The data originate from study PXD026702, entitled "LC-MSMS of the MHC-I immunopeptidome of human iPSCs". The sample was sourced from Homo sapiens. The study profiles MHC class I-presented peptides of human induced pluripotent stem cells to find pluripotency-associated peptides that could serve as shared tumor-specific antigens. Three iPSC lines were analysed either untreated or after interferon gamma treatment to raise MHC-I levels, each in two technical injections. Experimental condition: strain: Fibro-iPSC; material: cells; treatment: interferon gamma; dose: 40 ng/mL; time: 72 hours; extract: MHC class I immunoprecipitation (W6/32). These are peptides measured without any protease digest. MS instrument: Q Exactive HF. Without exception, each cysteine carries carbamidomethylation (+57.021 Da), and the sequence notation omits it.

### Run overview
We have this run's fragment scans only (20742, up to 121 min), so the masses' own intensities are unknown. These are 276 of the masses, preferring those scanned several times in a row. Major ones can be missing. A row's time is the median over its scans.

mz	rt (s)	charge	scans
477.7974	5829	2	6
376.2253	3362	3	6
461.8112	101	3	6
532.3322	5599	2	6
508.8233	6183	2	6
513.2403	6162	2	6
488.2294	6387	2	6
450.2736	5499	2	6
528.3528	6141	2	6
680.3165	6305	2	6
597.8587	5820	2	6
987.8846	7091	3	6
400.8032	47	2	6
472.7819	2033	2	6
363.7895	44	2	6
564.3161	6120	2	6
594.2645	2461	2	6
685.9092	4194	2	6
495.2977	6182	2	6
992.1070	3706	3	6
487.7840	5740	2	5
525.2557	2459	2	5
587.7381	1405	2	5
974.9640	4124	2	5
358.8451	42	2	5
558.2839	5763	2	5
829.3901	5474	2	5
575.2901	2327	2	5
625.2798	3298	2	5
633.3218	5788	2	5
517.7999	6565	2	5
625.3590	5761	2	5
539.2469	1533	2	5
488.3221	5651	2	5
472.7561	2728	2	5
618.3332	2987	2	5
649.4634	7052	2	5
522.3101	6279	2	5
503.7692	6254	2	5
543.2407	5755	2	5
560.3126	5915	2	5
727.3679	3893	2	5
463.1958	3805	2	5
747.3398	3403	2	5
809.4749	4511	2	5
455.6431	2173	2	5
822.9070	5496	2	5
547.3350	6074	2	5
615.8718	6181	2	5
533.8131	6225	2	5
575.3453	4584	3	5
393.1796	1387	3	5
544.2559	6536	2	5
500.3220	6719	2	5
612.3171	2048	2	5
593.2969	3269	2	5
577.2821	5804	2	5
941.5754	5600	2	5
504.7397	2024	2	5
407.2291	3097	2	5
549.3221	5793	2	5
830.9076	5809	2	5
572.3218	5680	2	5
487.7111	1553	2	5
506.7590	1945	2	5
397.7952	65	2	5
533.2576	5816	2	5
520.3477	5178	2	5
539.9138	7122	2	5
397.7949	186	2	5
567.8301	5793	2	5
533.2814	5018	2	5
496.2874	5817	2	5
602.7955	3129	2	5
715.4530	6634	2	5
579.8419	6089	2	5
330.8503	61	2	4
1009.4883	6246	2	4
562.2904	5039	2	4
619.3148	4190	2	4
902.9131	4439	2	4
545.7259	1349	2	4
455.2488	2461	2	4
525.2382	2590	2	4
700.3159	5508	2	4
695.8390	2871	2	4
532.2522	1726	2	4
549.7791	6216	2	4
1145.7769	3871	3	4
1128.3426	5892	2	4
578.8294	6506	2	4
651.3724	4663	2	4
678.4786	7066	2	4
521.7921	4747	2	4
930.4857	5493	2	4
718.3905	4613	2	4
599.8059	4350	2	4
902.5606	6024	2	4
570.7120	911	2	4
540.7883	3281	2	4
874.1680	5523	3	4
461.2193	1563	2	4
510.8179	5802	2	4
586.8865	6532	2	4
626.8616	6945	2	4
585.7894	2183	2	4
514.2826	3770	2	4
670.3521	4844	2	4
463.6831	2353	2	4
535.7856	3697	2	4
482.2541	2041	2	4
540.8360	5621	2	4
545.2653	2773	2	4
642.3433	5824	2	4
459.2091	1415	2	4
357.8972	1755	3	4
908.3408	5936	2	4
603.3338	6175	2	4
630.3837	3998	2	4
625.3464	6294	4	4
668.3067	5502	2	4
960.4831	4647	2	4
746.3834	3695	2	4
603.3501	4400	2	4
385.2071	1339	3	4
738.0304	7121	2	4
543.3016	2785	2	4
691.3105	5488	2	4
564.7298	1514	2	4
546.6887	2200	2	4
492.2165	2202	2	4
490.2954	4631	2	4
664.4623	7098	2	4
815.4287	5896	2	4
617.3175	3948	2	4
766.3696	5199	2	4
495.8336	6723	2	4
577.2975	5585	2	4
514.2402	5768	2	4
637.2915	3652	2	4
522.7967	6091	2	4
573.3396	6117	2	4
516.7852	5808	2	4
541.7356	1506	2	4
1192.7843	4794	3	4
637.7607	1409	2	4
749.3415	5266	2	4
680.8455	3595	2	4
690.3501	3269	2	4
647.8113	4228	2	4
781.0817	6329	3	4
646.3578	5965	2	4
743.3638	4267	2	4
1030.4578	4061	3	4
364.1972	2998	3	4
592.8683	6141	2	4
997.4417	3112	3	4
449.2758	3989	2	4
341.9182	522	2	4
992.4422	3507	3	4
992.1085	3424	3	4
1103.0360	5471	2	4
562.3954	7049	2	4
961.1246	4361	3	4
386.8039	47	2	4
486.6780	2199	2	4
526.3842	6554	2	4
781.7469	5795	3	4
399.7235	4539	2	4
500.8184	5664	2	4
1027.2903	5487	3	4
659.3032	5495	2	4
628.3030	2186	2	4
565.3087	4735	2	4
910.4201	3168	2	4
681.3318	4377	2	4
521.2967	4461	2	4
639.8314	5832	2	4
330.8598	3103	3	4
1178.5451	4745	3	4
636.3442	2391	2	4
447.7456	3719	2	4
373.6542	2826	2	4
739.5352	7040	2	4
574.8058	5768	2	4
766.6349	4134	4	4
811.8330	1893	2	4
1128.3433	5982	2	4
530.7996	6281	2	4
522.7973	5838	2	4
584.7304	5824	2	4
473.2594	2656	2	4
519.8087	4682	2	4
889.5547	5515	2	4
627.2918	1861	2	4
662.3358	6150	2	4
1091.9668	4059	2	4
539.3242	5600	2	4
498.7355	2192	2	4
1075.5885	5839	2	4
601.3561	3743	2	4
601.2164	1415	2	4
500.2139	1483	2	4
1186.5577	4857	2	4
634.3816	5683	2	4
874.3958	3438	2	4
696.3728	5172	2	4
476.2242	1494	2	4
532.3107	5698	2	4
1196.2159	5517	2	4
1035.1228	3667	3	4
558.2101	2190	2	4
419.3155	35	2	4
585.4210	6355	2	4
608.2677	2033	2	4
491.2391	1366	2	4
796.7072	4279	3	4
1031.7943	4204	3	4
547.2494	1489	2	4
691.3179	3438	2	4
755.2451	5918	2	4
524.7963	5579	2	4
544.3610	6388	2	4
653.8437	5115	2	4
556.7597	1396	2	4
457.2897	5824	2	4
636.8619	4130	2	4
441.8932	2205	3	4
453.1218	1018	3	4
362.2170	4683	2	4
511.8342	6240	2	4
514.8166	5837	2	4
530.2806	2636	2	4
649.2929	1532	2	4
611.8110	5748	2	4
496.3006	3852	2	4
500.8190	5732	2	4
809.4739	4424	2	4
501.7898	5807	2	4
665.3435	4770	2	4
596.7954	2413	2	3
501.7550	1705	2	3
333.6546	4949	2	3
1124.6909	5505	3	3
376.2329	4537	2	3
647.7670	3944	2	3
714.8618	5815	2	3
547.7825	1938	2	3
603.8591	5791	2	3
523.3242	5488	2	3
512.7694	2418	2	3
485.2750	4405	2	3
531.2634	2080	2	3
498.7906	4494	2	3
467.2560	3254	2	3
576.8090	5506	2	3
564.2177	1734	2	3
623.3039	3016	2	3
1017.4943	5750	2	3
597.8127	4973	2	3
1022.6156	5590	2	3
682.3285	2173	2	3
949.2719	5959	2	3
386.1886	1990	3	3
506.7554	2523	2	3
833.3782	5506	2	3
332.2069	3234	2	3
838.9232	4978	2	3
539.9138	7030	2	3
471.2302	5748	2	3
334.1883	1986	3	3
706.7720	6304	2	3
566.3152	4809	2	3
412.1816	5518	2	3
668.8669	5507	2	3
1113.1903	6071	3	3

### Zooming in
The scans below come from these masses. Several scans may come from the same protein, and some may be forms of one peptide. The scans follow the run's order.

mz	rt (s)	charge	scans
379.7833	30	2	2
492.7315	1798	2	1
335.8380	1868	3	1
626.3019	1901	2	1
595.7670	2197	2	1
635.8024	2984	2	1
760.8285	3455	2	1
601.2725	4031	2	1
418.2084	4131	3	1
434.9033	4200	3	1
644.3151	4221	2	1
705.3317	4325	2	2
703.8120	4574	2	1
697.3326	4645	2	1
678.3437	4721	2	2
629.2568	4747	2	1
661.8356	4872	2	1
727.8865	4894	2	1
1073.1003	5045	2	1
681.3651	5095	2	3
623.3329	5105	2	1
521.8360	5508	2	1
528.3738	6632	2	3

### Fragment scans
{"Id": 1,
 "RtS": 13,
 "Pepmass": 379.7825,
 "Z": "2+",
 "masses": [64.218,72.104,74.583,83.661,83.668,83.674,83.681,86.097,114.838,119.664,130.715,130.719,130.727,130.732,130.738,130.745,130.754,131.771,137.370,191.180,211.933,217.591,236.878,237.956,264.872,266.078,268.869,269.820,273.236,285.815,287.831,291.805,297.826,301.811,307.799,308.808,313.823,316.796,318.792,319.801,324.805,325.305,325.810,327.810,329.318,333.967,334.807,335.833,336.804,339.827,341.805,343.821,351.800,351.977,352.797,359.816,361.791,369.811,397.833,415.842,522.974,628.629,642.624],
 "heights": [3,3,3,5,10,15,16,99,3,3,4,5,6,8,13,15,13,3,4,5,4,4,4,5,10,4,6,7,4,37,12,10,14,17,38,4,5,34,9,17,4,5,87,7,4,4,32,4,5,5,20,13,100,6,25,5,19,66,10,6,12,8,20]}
Explained peaks: -
Leading candidate: no reliable match

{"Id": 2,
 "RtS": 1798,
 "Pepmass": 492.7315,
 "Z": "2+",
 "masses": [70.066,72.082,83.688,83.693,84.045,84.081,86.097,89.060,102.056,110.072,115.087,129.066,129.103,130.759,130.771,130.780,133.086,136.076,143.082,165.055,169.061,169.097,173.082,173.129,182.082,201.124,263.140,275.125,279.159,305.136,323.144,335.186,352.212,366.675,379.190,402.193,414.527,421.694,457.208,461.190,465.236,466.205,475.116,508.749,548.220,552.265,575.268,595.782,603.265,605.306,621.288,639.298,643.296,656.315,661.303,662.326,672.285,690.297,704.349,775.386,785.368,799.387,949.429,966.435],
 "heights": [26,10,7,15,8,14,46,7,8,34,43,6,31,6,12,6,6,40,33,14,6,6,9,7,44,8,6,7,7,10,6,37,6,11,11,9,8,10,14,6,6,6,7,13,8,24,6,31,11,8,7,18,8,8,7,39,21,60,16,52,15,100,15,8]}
Explained peaks: 182.08 (y1), 656.32 (y5), 421.69 (y7²⁺), 457.21 (y8²⁺), 143.08 (b2), 466.21 (b5), 603.27 (b6), 690.30 (b7), 402.19 (b8²⁺), 672.29 (b7-H2O), 785.37 (b8-H2O), 115.09 (a2), 575.27 (a6), 461.19 (ADHH internal), 86.10 (imm. L/I), 110.07 (imm. H), 136.08 (imm. Y)
Leading candidate: AAADHHSLY
Match confidence: near certain
Next best: none close
Protein: Transcription factor SOX-4 (SOX4, Q06945)

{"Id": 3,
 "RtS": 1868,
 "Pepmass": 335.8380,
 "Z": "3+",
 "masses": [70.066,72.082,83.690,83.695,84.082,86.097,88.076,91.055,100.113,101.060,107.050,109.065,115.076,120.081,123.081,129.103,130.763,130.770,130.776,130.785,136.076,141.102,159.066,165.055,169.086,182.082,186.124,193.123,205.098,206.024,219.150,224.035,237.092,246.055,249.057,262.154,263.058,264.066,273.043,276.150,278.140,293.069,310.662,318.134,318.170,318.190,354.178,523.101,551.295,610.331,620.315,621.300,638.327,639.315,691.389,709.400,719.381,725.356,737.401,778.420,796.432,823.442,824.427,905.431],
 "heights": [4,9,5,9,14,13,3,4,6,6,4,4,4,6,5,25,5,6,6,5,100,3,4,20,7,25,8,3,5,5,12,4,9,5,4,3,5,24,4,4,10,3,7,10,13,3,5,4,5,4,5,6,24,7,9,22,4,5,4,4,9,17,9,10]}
Explained peaks: 182.08 (y1), 186.12 (b2), 551.30 (b5), 276.15 (b5²⁺), 638.33 (b6), 737.40 (b7), 824.43 (b8), 141.10 (b3-H2O²⁺), 620.32 (b6-H2O), 621.30 (b6-NH3), 310.66 (b6-H2O²⁺), 719.38 (b7-H2O), 610.33 (a6), 709.40 (a7), 796.43 (a8), 72.08 (imm. V), 84.08 (imm. K-NH3), 86.10 (imm. L/I), 136.08 (imm. Y)
Leading candidate: GKIDHSVSY
Match confidence: near certain
Next best: none close
Protein: Versican core protein (VCAN, P13611)

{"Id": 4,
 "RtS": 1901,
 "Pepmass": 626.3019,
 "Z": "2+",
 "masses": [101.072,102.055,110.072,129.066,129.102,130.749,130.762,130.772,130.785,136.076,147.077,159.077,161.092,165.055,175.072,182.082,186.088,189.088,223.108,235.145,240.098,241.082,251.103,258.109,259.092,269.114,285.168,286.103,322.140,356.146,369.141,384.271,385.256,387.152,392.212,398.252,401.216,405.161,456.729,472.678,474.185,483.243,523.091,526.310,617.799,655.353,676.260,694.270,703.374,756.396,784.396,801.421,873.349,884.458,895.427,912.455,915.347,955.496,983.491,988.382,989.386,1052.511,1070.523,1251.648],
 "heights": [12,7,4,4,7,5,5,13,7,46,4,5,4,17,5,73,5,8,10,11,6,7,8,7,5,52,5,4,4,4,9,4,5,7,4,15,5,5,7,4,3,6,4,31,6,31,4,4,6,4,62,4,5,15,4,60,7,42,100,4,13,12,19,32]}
Explained peaks: 182.08 (y1), 269.11 (y2), 285.17 (b2), 398.25 (b3), 526.31 (b4), 655.35 (b5), 784.40 (b6), 912.46 (b7), 456.73 (b7²⁺), 983.49 (b8), 1070.52 (b9), 251.10 (y2-H2O), 322.14 (y3-H2O), 895.43 (b7-NH3), 483.24 (b8-H2O²⁺), 1052.51 (b9-H2O), 756.40 (a6), 884.46 (a7), 955.50 (a8), 159.08 (AS internal), 240.10 (QE-H2O internal), 241.08 (EE-H2O internal), 258.11 (QE internal), 259.09 (EE internal), 369.14 (QEE-H2O internal), 387.15 (QEE internal), 101.07 (imm. Q), 102.06 (imm. E), 136.08 (imm. Y)
Leading candidate: RQLQEEQASY
Match confidence: near certain
Next best: none close
Protein: Rootletin (CROCC, Q5TZA2)

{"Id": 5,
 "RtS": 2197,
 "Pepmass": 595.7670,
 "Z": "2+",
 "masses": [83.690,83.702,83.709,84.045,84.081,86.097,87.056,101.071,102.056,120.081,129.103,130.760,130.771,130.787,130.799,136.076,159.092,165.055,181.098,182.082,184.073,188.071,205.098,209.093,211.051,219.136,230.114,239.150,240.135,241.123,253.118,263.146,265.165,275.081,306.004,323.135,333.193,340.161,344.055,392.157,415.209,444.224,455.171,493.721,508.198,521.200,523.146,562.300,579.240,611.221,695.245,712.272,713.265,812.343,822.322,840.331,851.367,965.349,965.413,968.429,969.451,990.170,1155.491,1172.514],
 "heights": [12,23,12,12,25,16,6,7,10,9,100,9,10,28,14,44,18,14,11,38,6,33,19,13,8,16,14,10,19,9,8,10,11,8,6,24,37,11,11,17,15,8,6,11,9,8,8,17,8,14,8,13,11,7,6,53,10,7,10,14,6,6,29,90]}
Explained peaks: 205.10 (y1), 333.19 (y2), 562.30 (y4), 851.37 (y6), 965.41 (y7), 340.16 (b3), 493.72 (b8²⁺), 444.22 (y3-NH3), 209.09 (b2-NH3), 323.14 (b3-NH3), 611.22 (b5-H2O), 712.27 (b6-H2O), 713.27 (b6-NH3), 840.33 (b7-H2O), 968.43 (b8-H2O), 101.07 (a1), 84.05 (imm. E-H2O), 84.08 (imm. K-NH3), 87.06 (imm. N), 102.06 (imm. E), 159.09 (imm. W)
Leading candidate: QPNCETQKW
Match confidence: near certain
Next best: none close
Protein: Histone-lysine N-methyltransferase, H3 lysine-36 specific (NSD1, Q96L73)

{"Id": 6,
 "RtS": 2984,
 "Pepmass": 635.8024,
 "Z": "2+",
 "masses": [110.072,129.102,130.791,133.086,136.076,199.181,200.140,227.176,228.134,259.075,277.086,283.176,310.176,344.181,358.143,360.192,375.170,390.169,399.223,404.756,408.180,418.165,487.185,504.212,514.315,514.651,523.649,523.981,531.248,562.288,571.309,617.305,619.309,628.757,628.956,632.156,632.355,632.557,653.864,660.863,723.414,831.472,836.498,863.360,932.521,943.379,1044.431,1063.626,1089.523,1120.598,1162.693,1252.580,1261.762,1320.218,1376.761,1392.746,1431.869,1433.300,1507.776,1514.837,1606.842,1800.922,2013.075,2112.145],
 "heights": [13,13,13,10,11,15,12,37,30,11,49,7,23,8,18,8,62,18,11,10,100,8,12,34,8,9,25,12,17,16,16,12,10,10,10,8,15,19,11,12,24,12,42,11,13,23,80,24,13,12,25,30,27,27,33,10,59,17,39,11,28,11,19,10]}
Explained peaks: 943.38 (y8), 1044.43 (y9), 227.18 (b2), 1089.52 (b10), 199.18 (a2), 136.08 (imm. Y)
Leading candidate: LLTSDDMKNAY
Match confidence: very likely
Next best: none close
Protein: FAST kinase domain-containing protein 2, mitochondrial (FASTKD2, Q9NYY8)

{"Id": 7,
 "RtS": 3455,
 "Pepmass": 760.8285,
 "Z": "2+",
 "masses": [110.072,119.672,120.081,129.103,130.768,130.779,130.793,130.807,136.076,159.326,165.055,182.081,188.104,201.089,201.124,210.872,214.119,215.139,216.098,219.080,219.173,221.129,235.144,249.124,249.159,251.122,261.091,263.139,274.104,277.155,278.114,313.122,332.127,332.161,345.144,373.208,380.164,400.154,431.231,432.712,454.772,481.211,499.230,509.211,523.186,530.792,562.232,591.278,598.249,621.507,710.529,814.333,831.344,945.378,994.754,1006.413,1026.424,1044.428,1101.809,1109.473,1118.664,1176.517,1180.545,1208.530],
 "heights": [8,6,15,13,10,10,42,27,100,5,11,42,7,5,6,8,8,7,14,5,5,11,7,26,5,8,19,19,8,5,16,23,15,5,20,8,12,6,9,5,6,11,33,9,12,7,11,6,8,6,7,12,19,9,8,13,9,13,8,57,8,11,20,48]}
Explained peaks: 182.08 (y1), 313.12 (y2), 1006.41 (y7), 1176.52 (y9), 274.10 (b3), 345.14 (b4), 1109.47 (b10), 1208.53 (b11), 509.21 (y4-H2O), 1180.55 (a11), 136.08 (imm. Y)
Leading candidate: ASDAGLYRCDVMY
Match confidence: very likely
Next best: none close
Protein: Versican core protein (VCAN, P13611)

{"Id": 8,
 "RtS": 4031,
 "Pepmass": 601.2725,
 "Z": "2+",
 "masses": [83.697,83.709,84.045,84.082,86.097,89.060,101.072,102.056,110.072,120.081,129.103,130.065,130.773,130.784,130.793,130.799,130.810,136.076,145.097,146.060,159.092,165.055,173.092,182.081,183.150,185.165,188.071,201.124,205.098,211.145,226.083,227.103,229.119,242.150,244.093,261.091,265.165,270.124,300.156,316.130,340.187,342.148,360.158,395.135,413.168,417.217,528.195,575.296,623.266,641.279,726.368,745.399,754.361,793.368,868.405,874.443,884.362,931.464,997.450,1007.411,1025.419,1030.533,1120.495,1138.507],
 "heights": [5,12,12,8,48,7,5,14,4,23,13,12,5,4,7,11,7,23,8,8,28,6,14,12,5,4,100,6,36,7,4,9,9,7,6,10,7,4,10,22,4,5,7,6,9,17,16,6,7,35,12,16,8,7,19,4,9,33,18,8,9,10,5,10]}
Explained peaks: 205.10 (y1), 211.15 (b2), 340.19 (b3), 641.28 (b6), 754.36 (b7), 868.41 (b8), 997.45 (b9), 316.13 (y2-H2O), 623.27 (b6-H2O), 183.15 (a2), 726.37 (a7), 413.17 (PEGE internal), 528.20 (PEGED internal), 84.05 (imm. E-H2O), 86.10 (imm. L/I), 102.06 (imm. E), 159.09 (imm. W)
Leading candidate: LPEGEDLNEW
Match confidence: near certain
Next best: none close
Protein: MOB kinase activator 1A (MOB1A, Q9H8S9) (or a close relative)
Probable second peptide in the scan: TAVGEGLDRVW, charge 2, m/z 601.81; its peaks: 173.09 (b2), 575.30 (y4), 745.40 (y6), 874.44 (y7), 931.46 (y8), 1030.53 (y9)

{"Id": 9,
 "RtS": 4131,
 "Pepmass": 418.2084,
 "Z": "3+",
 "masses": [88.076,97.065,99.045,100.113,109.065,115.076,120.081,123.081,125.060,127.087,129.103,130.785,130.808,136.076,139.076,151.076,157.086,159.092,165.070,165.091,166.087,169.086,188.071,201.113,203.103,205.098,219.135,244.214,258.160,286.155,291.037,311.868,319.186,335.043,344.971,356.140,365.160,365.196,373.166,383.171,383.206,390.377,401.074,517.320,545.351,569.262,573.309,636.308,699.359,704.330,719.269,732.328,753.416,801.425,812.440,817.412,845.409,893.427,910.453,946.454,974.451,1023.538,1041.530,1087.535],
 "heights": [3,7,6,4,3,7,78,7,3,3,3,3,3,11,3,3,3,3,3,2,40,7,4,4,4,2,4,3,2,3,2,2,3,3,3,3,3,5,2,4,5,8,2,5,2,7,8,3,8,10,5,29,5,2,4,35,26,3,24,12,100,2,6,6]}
Explained peaks: 166.09 (y1), 569.26 (b4), 732.33 (b5), 845.41 (b6), 974.45 (b7), 1087.54 (b8), 910.45 (b7-CH4SO), 1023.54 (b8-CH4SO), 704.33 (a5), 817.41 (a6), 946.45 (a7), 120.08 (imm. F), 136.08 (imm. Y)
Leading candidate: M[Oxidation]QHRYIELF
Match confidence: very likely
Next best: none close
Protein: Heterogeneous nuclear ribonucleoprotein F (HNRNPF, P52597) (or a close relative)

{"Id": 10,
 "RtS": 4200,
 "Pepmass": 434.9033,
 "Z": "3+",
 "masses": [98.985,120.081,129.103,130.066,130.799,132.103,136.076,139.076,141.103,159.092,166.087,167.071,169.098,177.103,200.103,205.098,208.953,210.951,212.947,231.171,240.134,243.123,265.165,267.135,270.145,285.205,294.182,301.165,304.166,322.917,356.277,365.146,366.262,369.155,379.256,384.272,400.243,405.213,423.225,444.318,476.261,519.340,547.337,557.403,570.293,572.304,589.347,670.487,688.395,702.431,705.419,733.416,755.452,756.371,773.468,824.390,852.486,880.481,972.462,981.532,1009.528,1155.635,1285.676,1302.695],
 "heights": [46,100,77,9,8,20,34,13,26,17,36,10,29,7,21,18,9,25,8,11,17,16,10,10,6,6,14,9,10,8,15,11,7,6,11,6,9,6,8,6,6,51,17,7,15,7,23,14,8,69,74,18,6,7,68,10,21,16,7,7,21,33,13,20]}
Explained peaks: 166.09 (y1), 294.18 (y2), 423.23 (y3), 570.29 (y4), 756.37 (y5), 285.21 (b2), 384.27 (b3), 547.34 (b4), 733.42 (b5), 880.48 (b6), 1009.53 (b7), 405.21 (y3-H2O), 366.26 (b3-H2O), 265.17 (b4-H2O²⁺), 356.28 (a3), 519.34 (a4), 705.42 (a5), 852.49 (a6), 981.53 (a7), 1302.70 (prec), 120.08 (imm. F), 136.08 (imm. Y), 159.09 (imm. W)
Leading candidate: RKVYWFEKF
Match confidence: near certain
Next best: none close
Protein: Ribosome quality control complex subunit NEMF (NEMF, O60524)

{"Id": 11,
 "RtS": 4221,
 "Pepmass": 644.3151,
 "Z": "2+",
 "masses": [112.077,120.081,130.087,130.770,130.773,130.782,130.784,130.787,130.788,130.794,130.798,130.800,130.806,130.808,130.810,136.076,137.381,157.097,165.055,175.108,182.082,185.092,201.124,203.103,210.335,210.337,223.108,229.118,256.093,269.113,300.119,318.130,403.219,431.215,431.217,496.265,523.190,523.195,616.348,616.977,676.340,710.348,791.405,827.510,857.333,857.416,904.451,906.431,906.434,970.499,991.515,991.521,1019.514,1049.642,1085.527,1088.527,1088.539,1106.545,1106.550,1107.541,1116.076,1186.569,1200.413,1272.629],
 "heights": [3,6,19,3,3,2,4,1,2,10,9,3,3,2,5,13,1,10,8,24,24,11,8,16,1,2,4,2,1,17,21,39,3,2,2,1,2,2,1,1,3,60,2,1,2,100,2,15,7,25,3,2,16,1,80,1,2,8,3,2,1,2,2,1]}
Explained peaks: 182.08 (y1), 269.11 (y2), 710.35 (y6), 857.42 (y7), 970.50 (y8), 1085.53 (y9), 1186.57 (y10), 203.10 (b2), 318.13 (b3), 431.22 (b4), 791.41 (b7), 906.43 (b8), 1019.51 (b9), 1106.55 (b10), 185.09 (b2-H2O), 300.12 (b3-H2O), 1088.54 (b10-H2O), 175.11 (a2), 403.22 (a4), 991.52 (a9), 201.12 (LS internal), 229.12 (DL internal), 120.08 (imm. F), 136.08 (imm. Y), 1107.54 (b10 iso1)
Leading candidate: TTDLFGRDLSY
Match confidence: near certain
Next best: none close
Protein: Heterogeneous nuclear ribonucleoprotein F (HNRNPF, P52597)

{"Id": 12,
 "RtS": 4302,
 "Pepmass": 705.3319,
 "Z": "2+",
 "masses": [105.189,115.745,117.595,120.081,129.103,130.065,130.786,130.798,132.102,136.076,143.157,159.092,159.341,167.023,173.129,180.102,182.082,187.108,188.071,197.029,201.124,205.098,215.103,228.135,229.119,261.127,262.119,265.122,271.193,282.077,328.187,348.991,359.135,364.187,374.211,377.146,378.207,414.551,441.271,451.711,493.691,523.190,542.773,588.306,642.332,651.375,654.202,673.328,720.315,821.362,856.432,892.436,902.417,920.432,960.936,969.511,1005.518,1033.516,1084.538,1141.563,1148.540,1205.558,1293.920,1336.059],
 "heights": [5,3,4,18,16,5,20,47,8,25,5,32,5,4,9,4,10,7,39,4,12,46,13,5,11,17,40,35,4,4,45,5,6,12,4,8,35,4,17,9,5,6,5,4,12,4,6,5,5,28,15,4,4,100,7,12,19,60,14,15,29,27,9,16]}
Explained peaks: 205.10 (y1), 262.12 (y2), 377.15 (y3), 720.32 (b6), 821.36 (b7), 920.43 (b8), 1033.52 (b9), 1148.54 (b10), 1205.56 (b11), 359.14 (y3-H2O), 856.43 (b8-CH4SO), 902.42 (b8-H2O), 451.71 (b8-H2O²⁺), 969.51 (b9-CH4SO), 1084.54 (b10-CH4SO), 1141.56 (b11-CH4SO), 892.44 (a8), 1005.52 (a9), 673.33 (prec-CH4SO²⁺), 173.13 (TV-CO internal), 201.12 (TV internal), 229.12 (ID internal), 328.19 (VID internal), 120.08 (imm. F), 159.09 (imm. W)
Leading candidate: M[Oxidation]PFRGDTVIDGW
Match confidence: near certain
Next best: none close
Protein: Tubulin-specific chaperone D (TBCD, Q9BTW9)

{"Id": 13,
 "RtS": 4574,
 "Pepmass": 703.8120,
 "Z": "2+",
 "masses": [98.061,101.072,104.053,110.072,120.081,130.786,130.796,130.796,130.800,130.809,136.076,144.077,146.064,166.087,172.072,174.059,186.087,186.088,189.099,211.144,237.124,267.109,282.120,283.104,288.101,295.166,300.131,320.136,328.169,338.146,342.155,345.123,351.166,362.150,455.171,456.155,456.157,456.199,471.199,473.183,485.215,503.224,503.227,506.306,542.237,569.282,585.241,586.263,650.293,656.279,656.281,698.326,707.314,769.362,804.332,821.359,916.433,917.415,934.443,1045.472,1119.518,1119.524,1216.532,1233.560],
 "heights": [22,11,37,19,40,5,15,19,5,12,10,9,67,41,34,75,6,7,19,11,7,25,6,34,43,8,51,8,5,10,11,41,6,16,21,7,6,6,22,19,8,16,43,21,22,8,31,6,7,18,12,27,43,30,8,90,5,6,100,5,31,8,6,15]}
Explained peaks: 166.09 (y1), 237.12 (y2), 503.22 (y4), 650.29 (y5), 707.31 (y6), 821.36 (y7), 934.44 (y8), 1119.52 (y10), 1233.56 (y11), 174.06 (b1), 288.10 (b2), 345.12 (b3), 473.18 (b4), 586.26 (b5), 485.22 (y4-H2O), 804.33 (y7-NH3), 916.43 (y8-H2O), 917.42 (y8-NH3), 1045.47 (y9-NH3), 1216.53 (y11-NH3), 455.17 (b4-H2O), 456.16 (b4-NH3), 146.06 (a1), 144.08 (NG-CO internal), 172.07 (NG internal), 186.09 (GQ internal), 267.11 (HE internal), 300.13 (NGQ internal), 320.14 (HEA-H2O internal), 338.15 (HEA internal), 342.16 (GFH internal), 456.20 (NGFH internal), 471.20 (GFHE internal), 101.07 (imm. Q), 104.05 (imm. M), 110.07 (imm. H), 120.08 (imm. F)
Leading candidate: [Acetyl]-MNGQLNGFHEAF
Match confidence: near certain
Next best: none close
Protein: S-adenosylmethionine synthase isoform type-2 (MAT2A, P31153)

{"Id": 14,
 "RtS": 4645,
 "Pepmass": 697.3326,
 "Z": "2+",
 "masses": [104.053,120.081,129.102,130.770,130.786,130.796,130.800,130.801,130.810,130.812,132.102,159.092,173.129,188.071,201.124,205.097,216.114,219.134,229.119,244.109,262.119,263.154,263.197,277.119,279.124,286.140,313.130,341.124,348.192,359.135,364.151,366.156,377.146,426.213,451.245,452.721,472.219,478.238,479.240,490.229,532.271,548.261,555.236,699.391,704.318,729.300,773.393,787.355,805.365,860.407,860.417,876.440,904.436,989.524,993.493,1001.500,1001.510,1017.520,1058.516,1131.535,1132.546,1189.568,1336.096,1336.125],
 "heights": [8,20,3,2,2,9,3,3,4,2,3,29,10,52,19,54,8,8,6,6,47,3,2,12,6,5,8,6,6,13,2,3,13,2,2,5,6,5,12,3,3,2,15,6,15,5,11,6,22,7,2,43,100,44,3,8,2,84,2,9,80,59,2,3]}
Relative to scan 12, this peptide measures about 16.00 Da lighter. Shared peaks include scan 12's y1, y2 and y3. Shifted by that mass: scan 12's b6 to 704.32, b7 to 805.37, b8 to 904.44, b9 to 1017.52, b10 to 1132.55.
Explained peaks: 205.10 (y1), 262.12 (y2), 377.15 (y3), 490.23 (y4), 532.27 (b4), 704.32 (b6), 805.37 (b7), 904.44 (b8), 452.72 (b8²⁺), 1017.52 (b9), 1132.55 (b10), 1189.57 (b11), 244.11 (y2-H2O), 359.14 (y3-H2O), 472.22 (y4-H2O), 787.36 (b7-H2O), 876.44 (a8), 989.52 (a9), 173.13 (TV-CO internal), 201.12 (TV internal), 229.12 (ID internal), 286.14 (IDG internal), 104.05 (imm. M), 120.08 (imm. F), 159.09 (imm. W)
Leading candidate: MPFRGDTVIDGW
Match confidence: very likely
Next best: MPFRDGTVIDGW [long shot]
These differ by one swap of neighbours.
Protein: Tubulin-specific chaperone D (TBCD, Q9BTW9)

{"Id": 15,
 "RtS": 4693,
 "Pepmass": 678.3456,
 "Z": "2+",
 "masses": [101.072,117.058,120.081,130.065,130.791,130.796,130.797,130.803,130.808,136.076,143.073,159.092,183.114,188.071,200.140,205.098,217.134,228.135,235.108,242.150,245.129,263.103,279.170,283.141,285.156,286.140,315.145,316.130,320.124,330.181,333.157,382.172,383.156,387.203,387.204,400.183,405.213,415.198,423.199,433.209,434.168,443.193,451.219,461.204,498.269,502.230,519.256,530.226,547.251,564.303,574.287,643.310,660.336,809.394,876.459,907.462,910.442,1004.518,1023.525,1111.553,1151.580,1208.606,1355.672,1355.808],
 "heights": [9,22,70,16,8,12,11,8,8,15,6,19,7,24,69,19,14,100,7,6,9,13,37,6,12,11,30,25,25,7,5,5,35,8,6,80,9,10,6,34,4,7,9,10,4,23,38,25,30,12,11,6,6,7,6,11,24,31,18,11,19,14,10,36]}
Explained peaks: 205.10 (y1), 333.16 (y2), 1111.55 (y9), 1208.61 (y10), 245.13 (b2), 809.39 (b7), 910.44 (b8), 1023.53 (b9), 1151.58 (b10), 315.15 (y2-H2O), 316.13 (y2-NH3), 217.13 (a2), 1355.67 (prec), 283.14 (PNA internal), 101.07 (imm. Q), 120.08 (imm. F), 159.09 (imm. W)
Leading candidate: FPNAIEHTLQW
Match confidence: very likely
Next best: none close
Protein: Ubiquitin-like modifier-activating enzyme 1 (UBA1, P22314)

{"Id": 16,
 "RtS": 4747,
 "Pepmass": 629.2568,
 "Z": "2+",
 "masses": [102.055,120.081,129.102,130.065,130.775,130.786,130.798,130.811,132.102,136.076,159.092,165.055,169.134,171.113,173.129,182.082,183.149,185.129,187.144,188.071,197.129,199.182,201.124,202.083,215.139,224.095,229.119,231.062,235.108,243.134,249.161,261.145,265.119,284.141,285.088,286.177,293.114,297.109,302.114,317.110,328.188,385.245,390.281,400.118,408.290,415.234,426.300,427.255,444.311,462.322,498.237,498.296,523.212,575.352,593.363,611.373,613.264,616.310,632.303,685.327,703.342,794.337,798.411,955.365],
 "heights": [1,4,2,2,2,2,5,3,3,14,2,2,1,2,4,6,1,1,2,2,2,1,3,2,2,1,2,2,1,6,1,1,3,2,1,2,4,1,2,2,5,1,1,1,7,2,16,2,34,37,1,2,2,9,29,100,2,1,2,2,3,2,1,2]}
Explained peaks: 182.08 (y1), 297.11 (y2), 794.34 (y6), 202.08 (b2), 317.11 (b3), 120.08 (imm. F), 136.08 (imm. Y), 159.09 (imm. W)
Leading candidate: NSDFPVWDDY
Match confidence: very likely
Next best: none close
Protein: Neuropeptide Y receptor type 5 (NPY5R, Q15761)

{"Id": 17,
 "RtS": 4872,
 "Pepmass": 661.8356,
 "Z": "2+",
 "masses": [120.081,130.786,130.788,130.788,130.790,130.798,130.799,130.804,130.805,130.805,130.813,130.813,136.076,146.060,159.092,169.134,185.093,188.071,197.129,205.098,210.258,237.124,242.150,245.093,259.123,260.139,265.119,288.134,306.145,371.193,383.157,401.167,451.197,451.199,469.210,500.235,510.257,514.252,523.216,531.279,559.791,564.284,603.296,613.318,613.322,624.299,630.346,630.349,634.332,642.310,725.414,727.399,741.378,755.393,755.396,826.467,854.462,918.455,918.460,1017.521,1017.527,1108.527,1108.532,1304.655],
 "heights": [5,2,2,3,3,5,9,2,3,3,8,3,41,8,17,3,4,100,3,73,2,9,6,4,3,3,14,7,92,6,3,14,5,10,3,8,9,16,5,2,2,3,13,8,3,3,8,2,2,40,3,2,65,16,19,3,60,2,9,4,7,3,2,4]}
Explained peaks: 205.10 (y1), 306.15 (y2), 469.21 (y3), 197.13 (b2), 371.19 (b4), 500.24 (b5), 613.32 (b6), 741.38 (b7), 854.46 (b8), 1017.53 (b9), 288.13 (y2-H2O), 451.20 (y3-H2O), 564.28 (y4-H2O), 1108.53 (y9-H2O), 169.13 (a2), 826.47 (a8), 185.09 (PS internal), 237.12 (YT-CO internal), 242.15 (LQ internal), 265.12 (YT internal), 401.17 (PSSE internal), 514.25 (PSSEL internal), 642.31 (PSSELQ internal), 136.08 (imm. Y), 159.09 (imm. W)
Leading candidate: VPSSELQIYTW
Match confidence: near certain
Next best: none close
Protein: Histone deacetylase complex subunit SAP18 (SAP18, O00422)

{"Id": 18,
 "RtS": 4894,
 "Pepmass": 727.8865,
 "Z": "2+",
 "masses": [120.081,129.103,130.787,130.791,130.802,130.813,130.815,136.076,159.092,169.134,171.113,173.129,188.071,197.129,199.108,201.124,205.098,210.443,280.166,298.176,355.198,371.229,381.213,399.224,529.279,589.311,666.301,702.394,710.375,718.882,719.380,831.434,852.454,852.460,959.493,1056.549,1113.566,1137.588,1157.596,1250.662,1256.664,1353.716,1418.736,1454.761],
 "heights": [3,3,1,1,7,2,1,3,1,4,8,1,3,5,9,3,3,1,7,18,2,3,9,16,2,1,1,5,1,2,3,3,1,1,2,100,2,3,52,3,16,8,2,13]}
Explained peaks: 205.10 (y1), 589.31 (y4), 702.39 (y5), 831.43 (y6), 959.49 (y7), 1056.55 (y8), 1157.60 (y9), 1256.66 (y10), 1353.72 (y11), 199.11 (b2), 298.18 (b3), 399.22 (b4), 1137.59 (b10), 280.17 (b3-H2O), 381.21 (b4-H2O), 171.11 (a2), 371.23 (a4), 718.88 (prec-H2O²⁺), 1454.76 (prec), 169.13 (PV-CO internal), 173.13 (VT-CO internal), 197.13 (PV internal), 201.12 (VT internal), 159.09 (imm. W), 719.38 (prec-H2O²⁺ iso1)
Leading candidate: TPVTPQELRDLW
Match confidence: near certain
Next best: none close
Protein: Midasin (MDN1, Q9NU22)

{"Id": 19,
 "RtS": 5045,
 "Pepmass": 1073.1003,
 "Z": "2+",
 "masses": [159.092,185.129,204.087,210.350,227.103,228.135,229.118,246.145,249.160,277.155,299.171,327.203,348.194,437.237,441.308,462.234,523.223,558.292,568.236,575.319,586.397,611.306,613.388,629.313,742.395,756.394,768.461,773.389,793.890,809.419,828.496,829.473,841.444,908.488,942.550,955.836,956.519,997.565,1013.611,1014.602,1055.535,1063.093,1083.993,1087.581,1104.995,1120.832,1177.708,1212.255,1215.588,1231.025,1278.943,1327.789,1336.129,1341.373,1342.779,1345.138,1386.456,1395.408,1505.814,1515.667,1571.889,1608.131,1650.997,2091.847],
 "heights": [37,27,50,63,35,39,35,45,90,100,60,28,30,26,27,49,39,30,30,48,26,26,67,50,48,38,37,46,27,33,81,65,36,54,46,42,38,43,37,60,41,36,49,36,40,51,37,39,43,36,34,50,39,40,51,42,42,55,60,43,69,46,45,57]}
Explained peaks: 246.15 (y2), 586.40 (y5), 829.47 (y7), 942.55 (y8), 1013.61 (y9), 277.16 (b2), 348.19 (b3), 462.23 (b4), 575.32 (b5), 228.14 (y2-H2O), 229.12 (y2-NH3), 327.20 (y3-H2O), 558.29 (b5-NH3), 249.16 (a2), 299.17 (LAN internal)
Leading candidate: YLANLTQSQIALNEKLVNL
Match confidence: near certain
Next best: none close
Protein: Eukaryotic translation initiation factor 3 subunit F (EIF3F, O00303)

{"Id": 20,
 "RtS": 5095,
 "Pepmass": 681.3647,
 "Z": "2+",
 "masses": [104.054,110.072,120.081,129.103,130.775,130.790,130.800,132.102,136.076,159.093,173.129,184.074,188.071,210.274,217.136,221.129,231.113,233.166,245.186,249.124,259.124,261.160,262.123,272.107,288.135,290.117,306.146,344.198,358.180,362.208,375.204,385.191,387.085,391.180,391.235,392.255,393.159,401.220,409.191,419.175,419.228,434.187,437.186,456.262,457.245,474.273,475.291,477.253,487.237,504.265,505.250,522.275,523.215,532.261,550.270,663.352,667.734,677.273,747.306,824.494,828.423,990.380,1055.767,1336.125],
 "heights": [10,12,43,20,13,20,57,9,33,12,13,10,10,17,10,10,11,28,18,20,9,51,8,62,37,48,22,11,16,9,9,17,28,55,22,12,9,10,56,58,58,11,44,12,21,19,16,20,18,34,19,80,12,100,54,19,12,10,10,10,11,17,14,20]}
Explained peaks: -
Leading candidate: none found

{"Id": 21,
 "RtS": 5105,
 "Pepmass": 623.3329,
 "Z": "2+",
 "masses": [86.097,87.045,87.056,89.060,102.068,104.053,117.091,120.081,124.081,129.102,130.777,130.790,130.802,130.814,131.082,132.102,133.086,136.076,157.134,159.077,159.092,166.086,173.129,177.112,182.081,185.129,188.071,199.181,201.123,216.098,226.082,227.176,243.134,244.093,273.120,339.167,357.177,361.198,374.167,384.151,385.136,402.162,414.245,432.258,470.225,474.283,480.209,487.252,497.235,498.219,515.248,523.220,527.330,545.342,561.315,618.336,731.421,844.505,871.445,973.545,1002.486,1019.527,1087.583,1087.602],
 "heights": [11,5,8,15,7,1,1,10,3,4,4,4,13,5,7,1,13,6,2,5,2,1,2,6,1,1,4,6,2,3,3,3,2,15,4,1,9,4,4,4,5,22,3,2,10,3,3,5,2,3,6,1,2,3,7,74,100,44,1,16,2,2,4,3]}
Explained peaks: 361.20 (y2), 474.28 (y3), 561.32 (y4), 618.34 (y5), 731.42 (y6), 844.51 (y7), 973.55 (y8), 1087.58 (y9), 159.08 (b2), 273.12 (b3), 402.16 (b4), 515.25 (b5), 414.25 (y7-NH3²⁺), 384.15 (b4-H2O), 385.14 (b4-NH3), 497.24 (b5-H2O), 498.22 (b5-NH3), 131.08 (a2), 374.17 (a4), 487.25 (a5), 173.13 (SL-CO internal), 199.18 (IL-CO internal), 201.12 (SL internal), 216.10 (NE-CO internal), 226.08 (NE-H2O internal), 227.18 (IL internal), 243.13 (EI internal), 244.09 (NE internal), 339.17 (NEI-H2O internal), 357.18 (NEI internal), 86.10 (imm. L/I), 87.06 (imm. N), 159.09 (imm. W)
Leading candidate: SANEILGSLRW
Match confidence: near certain
Next best: none close
Protein: Midasin (MDN1, Q9NU22)

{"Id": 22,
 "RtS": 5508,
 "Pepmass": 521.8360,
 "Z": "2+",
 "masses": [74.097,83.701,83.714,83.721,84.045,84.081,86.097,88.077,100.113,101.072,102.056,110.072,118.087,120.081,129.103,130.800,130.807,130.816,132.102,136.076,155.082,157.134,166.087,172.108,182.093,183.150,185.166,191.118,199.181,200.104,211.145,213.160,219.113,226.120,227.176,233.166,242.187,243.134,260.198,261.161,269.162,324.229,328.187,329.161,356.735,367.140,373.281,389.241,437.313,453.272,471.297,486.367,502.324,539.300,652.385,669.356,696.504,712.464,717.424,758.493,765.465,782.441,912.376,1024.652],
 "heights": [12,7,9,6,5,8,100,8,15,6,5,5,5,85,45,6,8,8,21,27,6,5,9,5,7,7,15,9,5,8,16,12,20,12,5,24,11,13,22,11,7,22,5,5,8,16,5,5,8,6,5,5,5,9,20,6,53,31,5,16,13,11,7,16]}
Explained peaks: 132.10 (y1), 260.20 (y2), 373.28 (y3), 486.37 (y4), 696.50 (y6), 200.10 (b2), 242.19 (y2-H2O), 182.09 (b2-H2O), 329.16 (b3-H2O), 539.30 (b5-H2O), 652.39 (b6-H2O), 765.47 (b7-H2O), 101.07 (a1), 172.11 (a2), 183.15 (PL-CO internal), 191.12 (AF-CO internal), 199.18 (LI-CO internal), 211.15 (PL internal), 219.11 (AF internal), 227.18 (LI internal), 324.23 (PLI internal), 437.31 (PLII internal), 471.30 (FPLI internal), 84.05 (imm. Q-NH3), 84.08 (imm. K-NH3), 86.10 (imm. L/I), 120.08 (imm. F)
Leading candidate: QAFPLIIKL
Match confidence: near certain
Next best: none close
Protein: FAST kinase domain-containing protein 3, mitochondrial (FASTKD3, Q14CZ7)

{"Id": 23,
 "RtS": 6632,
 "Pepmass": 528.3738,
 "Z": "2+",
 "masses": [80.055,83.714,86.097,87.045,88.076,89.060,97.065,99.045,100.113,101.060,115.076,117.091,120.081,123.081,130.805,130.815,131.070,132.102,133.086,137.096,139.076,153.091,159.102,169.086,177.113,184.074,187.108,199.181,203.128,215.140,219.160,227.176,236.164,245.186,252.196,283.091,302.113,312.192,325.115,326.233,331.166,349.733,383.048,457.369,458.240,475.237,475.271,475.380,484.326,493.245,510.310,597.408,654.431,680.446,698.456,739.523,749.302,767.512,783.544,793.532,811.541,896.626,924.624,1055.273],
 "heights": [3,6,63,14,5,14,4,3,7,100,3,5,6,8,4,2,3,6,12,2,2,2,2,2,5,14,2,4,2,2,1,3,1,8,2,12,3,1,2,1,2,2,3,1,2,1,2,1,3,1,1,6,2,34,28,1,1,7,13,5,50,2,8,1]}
Explained peaks: -
Leading candidate: no reliable match

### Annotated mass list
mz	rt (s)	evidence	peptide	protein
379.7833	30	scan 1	no label	-
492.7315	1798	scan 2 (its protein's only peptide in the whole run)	AAADHHSLY	SOX4 (rests on one peptide)
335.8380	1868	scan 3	GKIDHSVSY	VCAN
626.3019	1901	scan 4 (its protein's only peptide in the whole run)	RQLQEEQASY	CROCC (rests on one peptide)
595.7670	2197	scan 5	QPNCETQKW	NSD1
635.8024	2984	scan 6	LLTSDDMKNAY	FASTKD2
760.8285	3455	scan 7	ASDAGLYRCDVMY	VCAN
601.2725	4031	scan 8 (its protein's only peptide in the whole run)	LPEGEDLNEW	MOB1A (or a close relative) (rests on one peptide)
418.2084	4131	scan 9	M[Oxidation]QHRYIELF	HNRNPF (or a close relative)
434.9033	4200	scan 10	RKVYWFEKF	NEMF
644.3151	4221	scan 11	TTDLFGRDLSY	HNRNPF
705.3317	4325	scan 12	M[Oxidation]PFRGDTVIDGW	TBCD
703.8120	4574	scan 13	[Acetyl]-MNGQLNGFHEAF	MAT2A
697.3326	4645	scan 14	MPFRGDTVIDGW	TBCD
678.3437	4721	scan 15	FPNAIEHTLQW	UBA1
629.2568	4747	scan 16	NSDFPVWDDY	NPY5R
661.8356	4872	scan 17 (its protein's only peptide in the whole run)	VPSSELQIYTW	SAP18 (rests on one peptide)
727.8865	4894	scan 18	TPVTPQELRDLW	MDN1
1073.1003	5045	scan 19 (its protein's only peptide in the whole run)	YLANLTQSQIALNEKLVNL	EIF3F (rests on one peptide)
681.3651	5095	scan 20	no label	-
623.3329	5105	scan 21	SANEILGSLRW	MDN1
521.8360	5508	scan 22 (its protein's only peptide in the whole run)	QAFPLIIKL	FASTKD3 (rests on one peptide)
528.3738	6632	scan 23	no label	-

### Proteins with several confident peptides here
- Scans 3 and 7: 2 peptides of Versican core protein (VCAN, P13611). These scans cover residues 122-134 and 1096-1104 of its 3396 residues.
- Scans 9 and 11: 2 peptides of Heterogeneous nuclear ribonucleoprotein F (HNRNPF, P52597). These scans cover residues 256-266 and 352-360 of its 415 residues. 1 of the peptides could also come from a close relative.
- Scans 18 and 21: 2 peptides of Midasin (MDN1, Q9NU22). These scans cover residues 2713-2723 and 2981-2992 of its 5596 residues.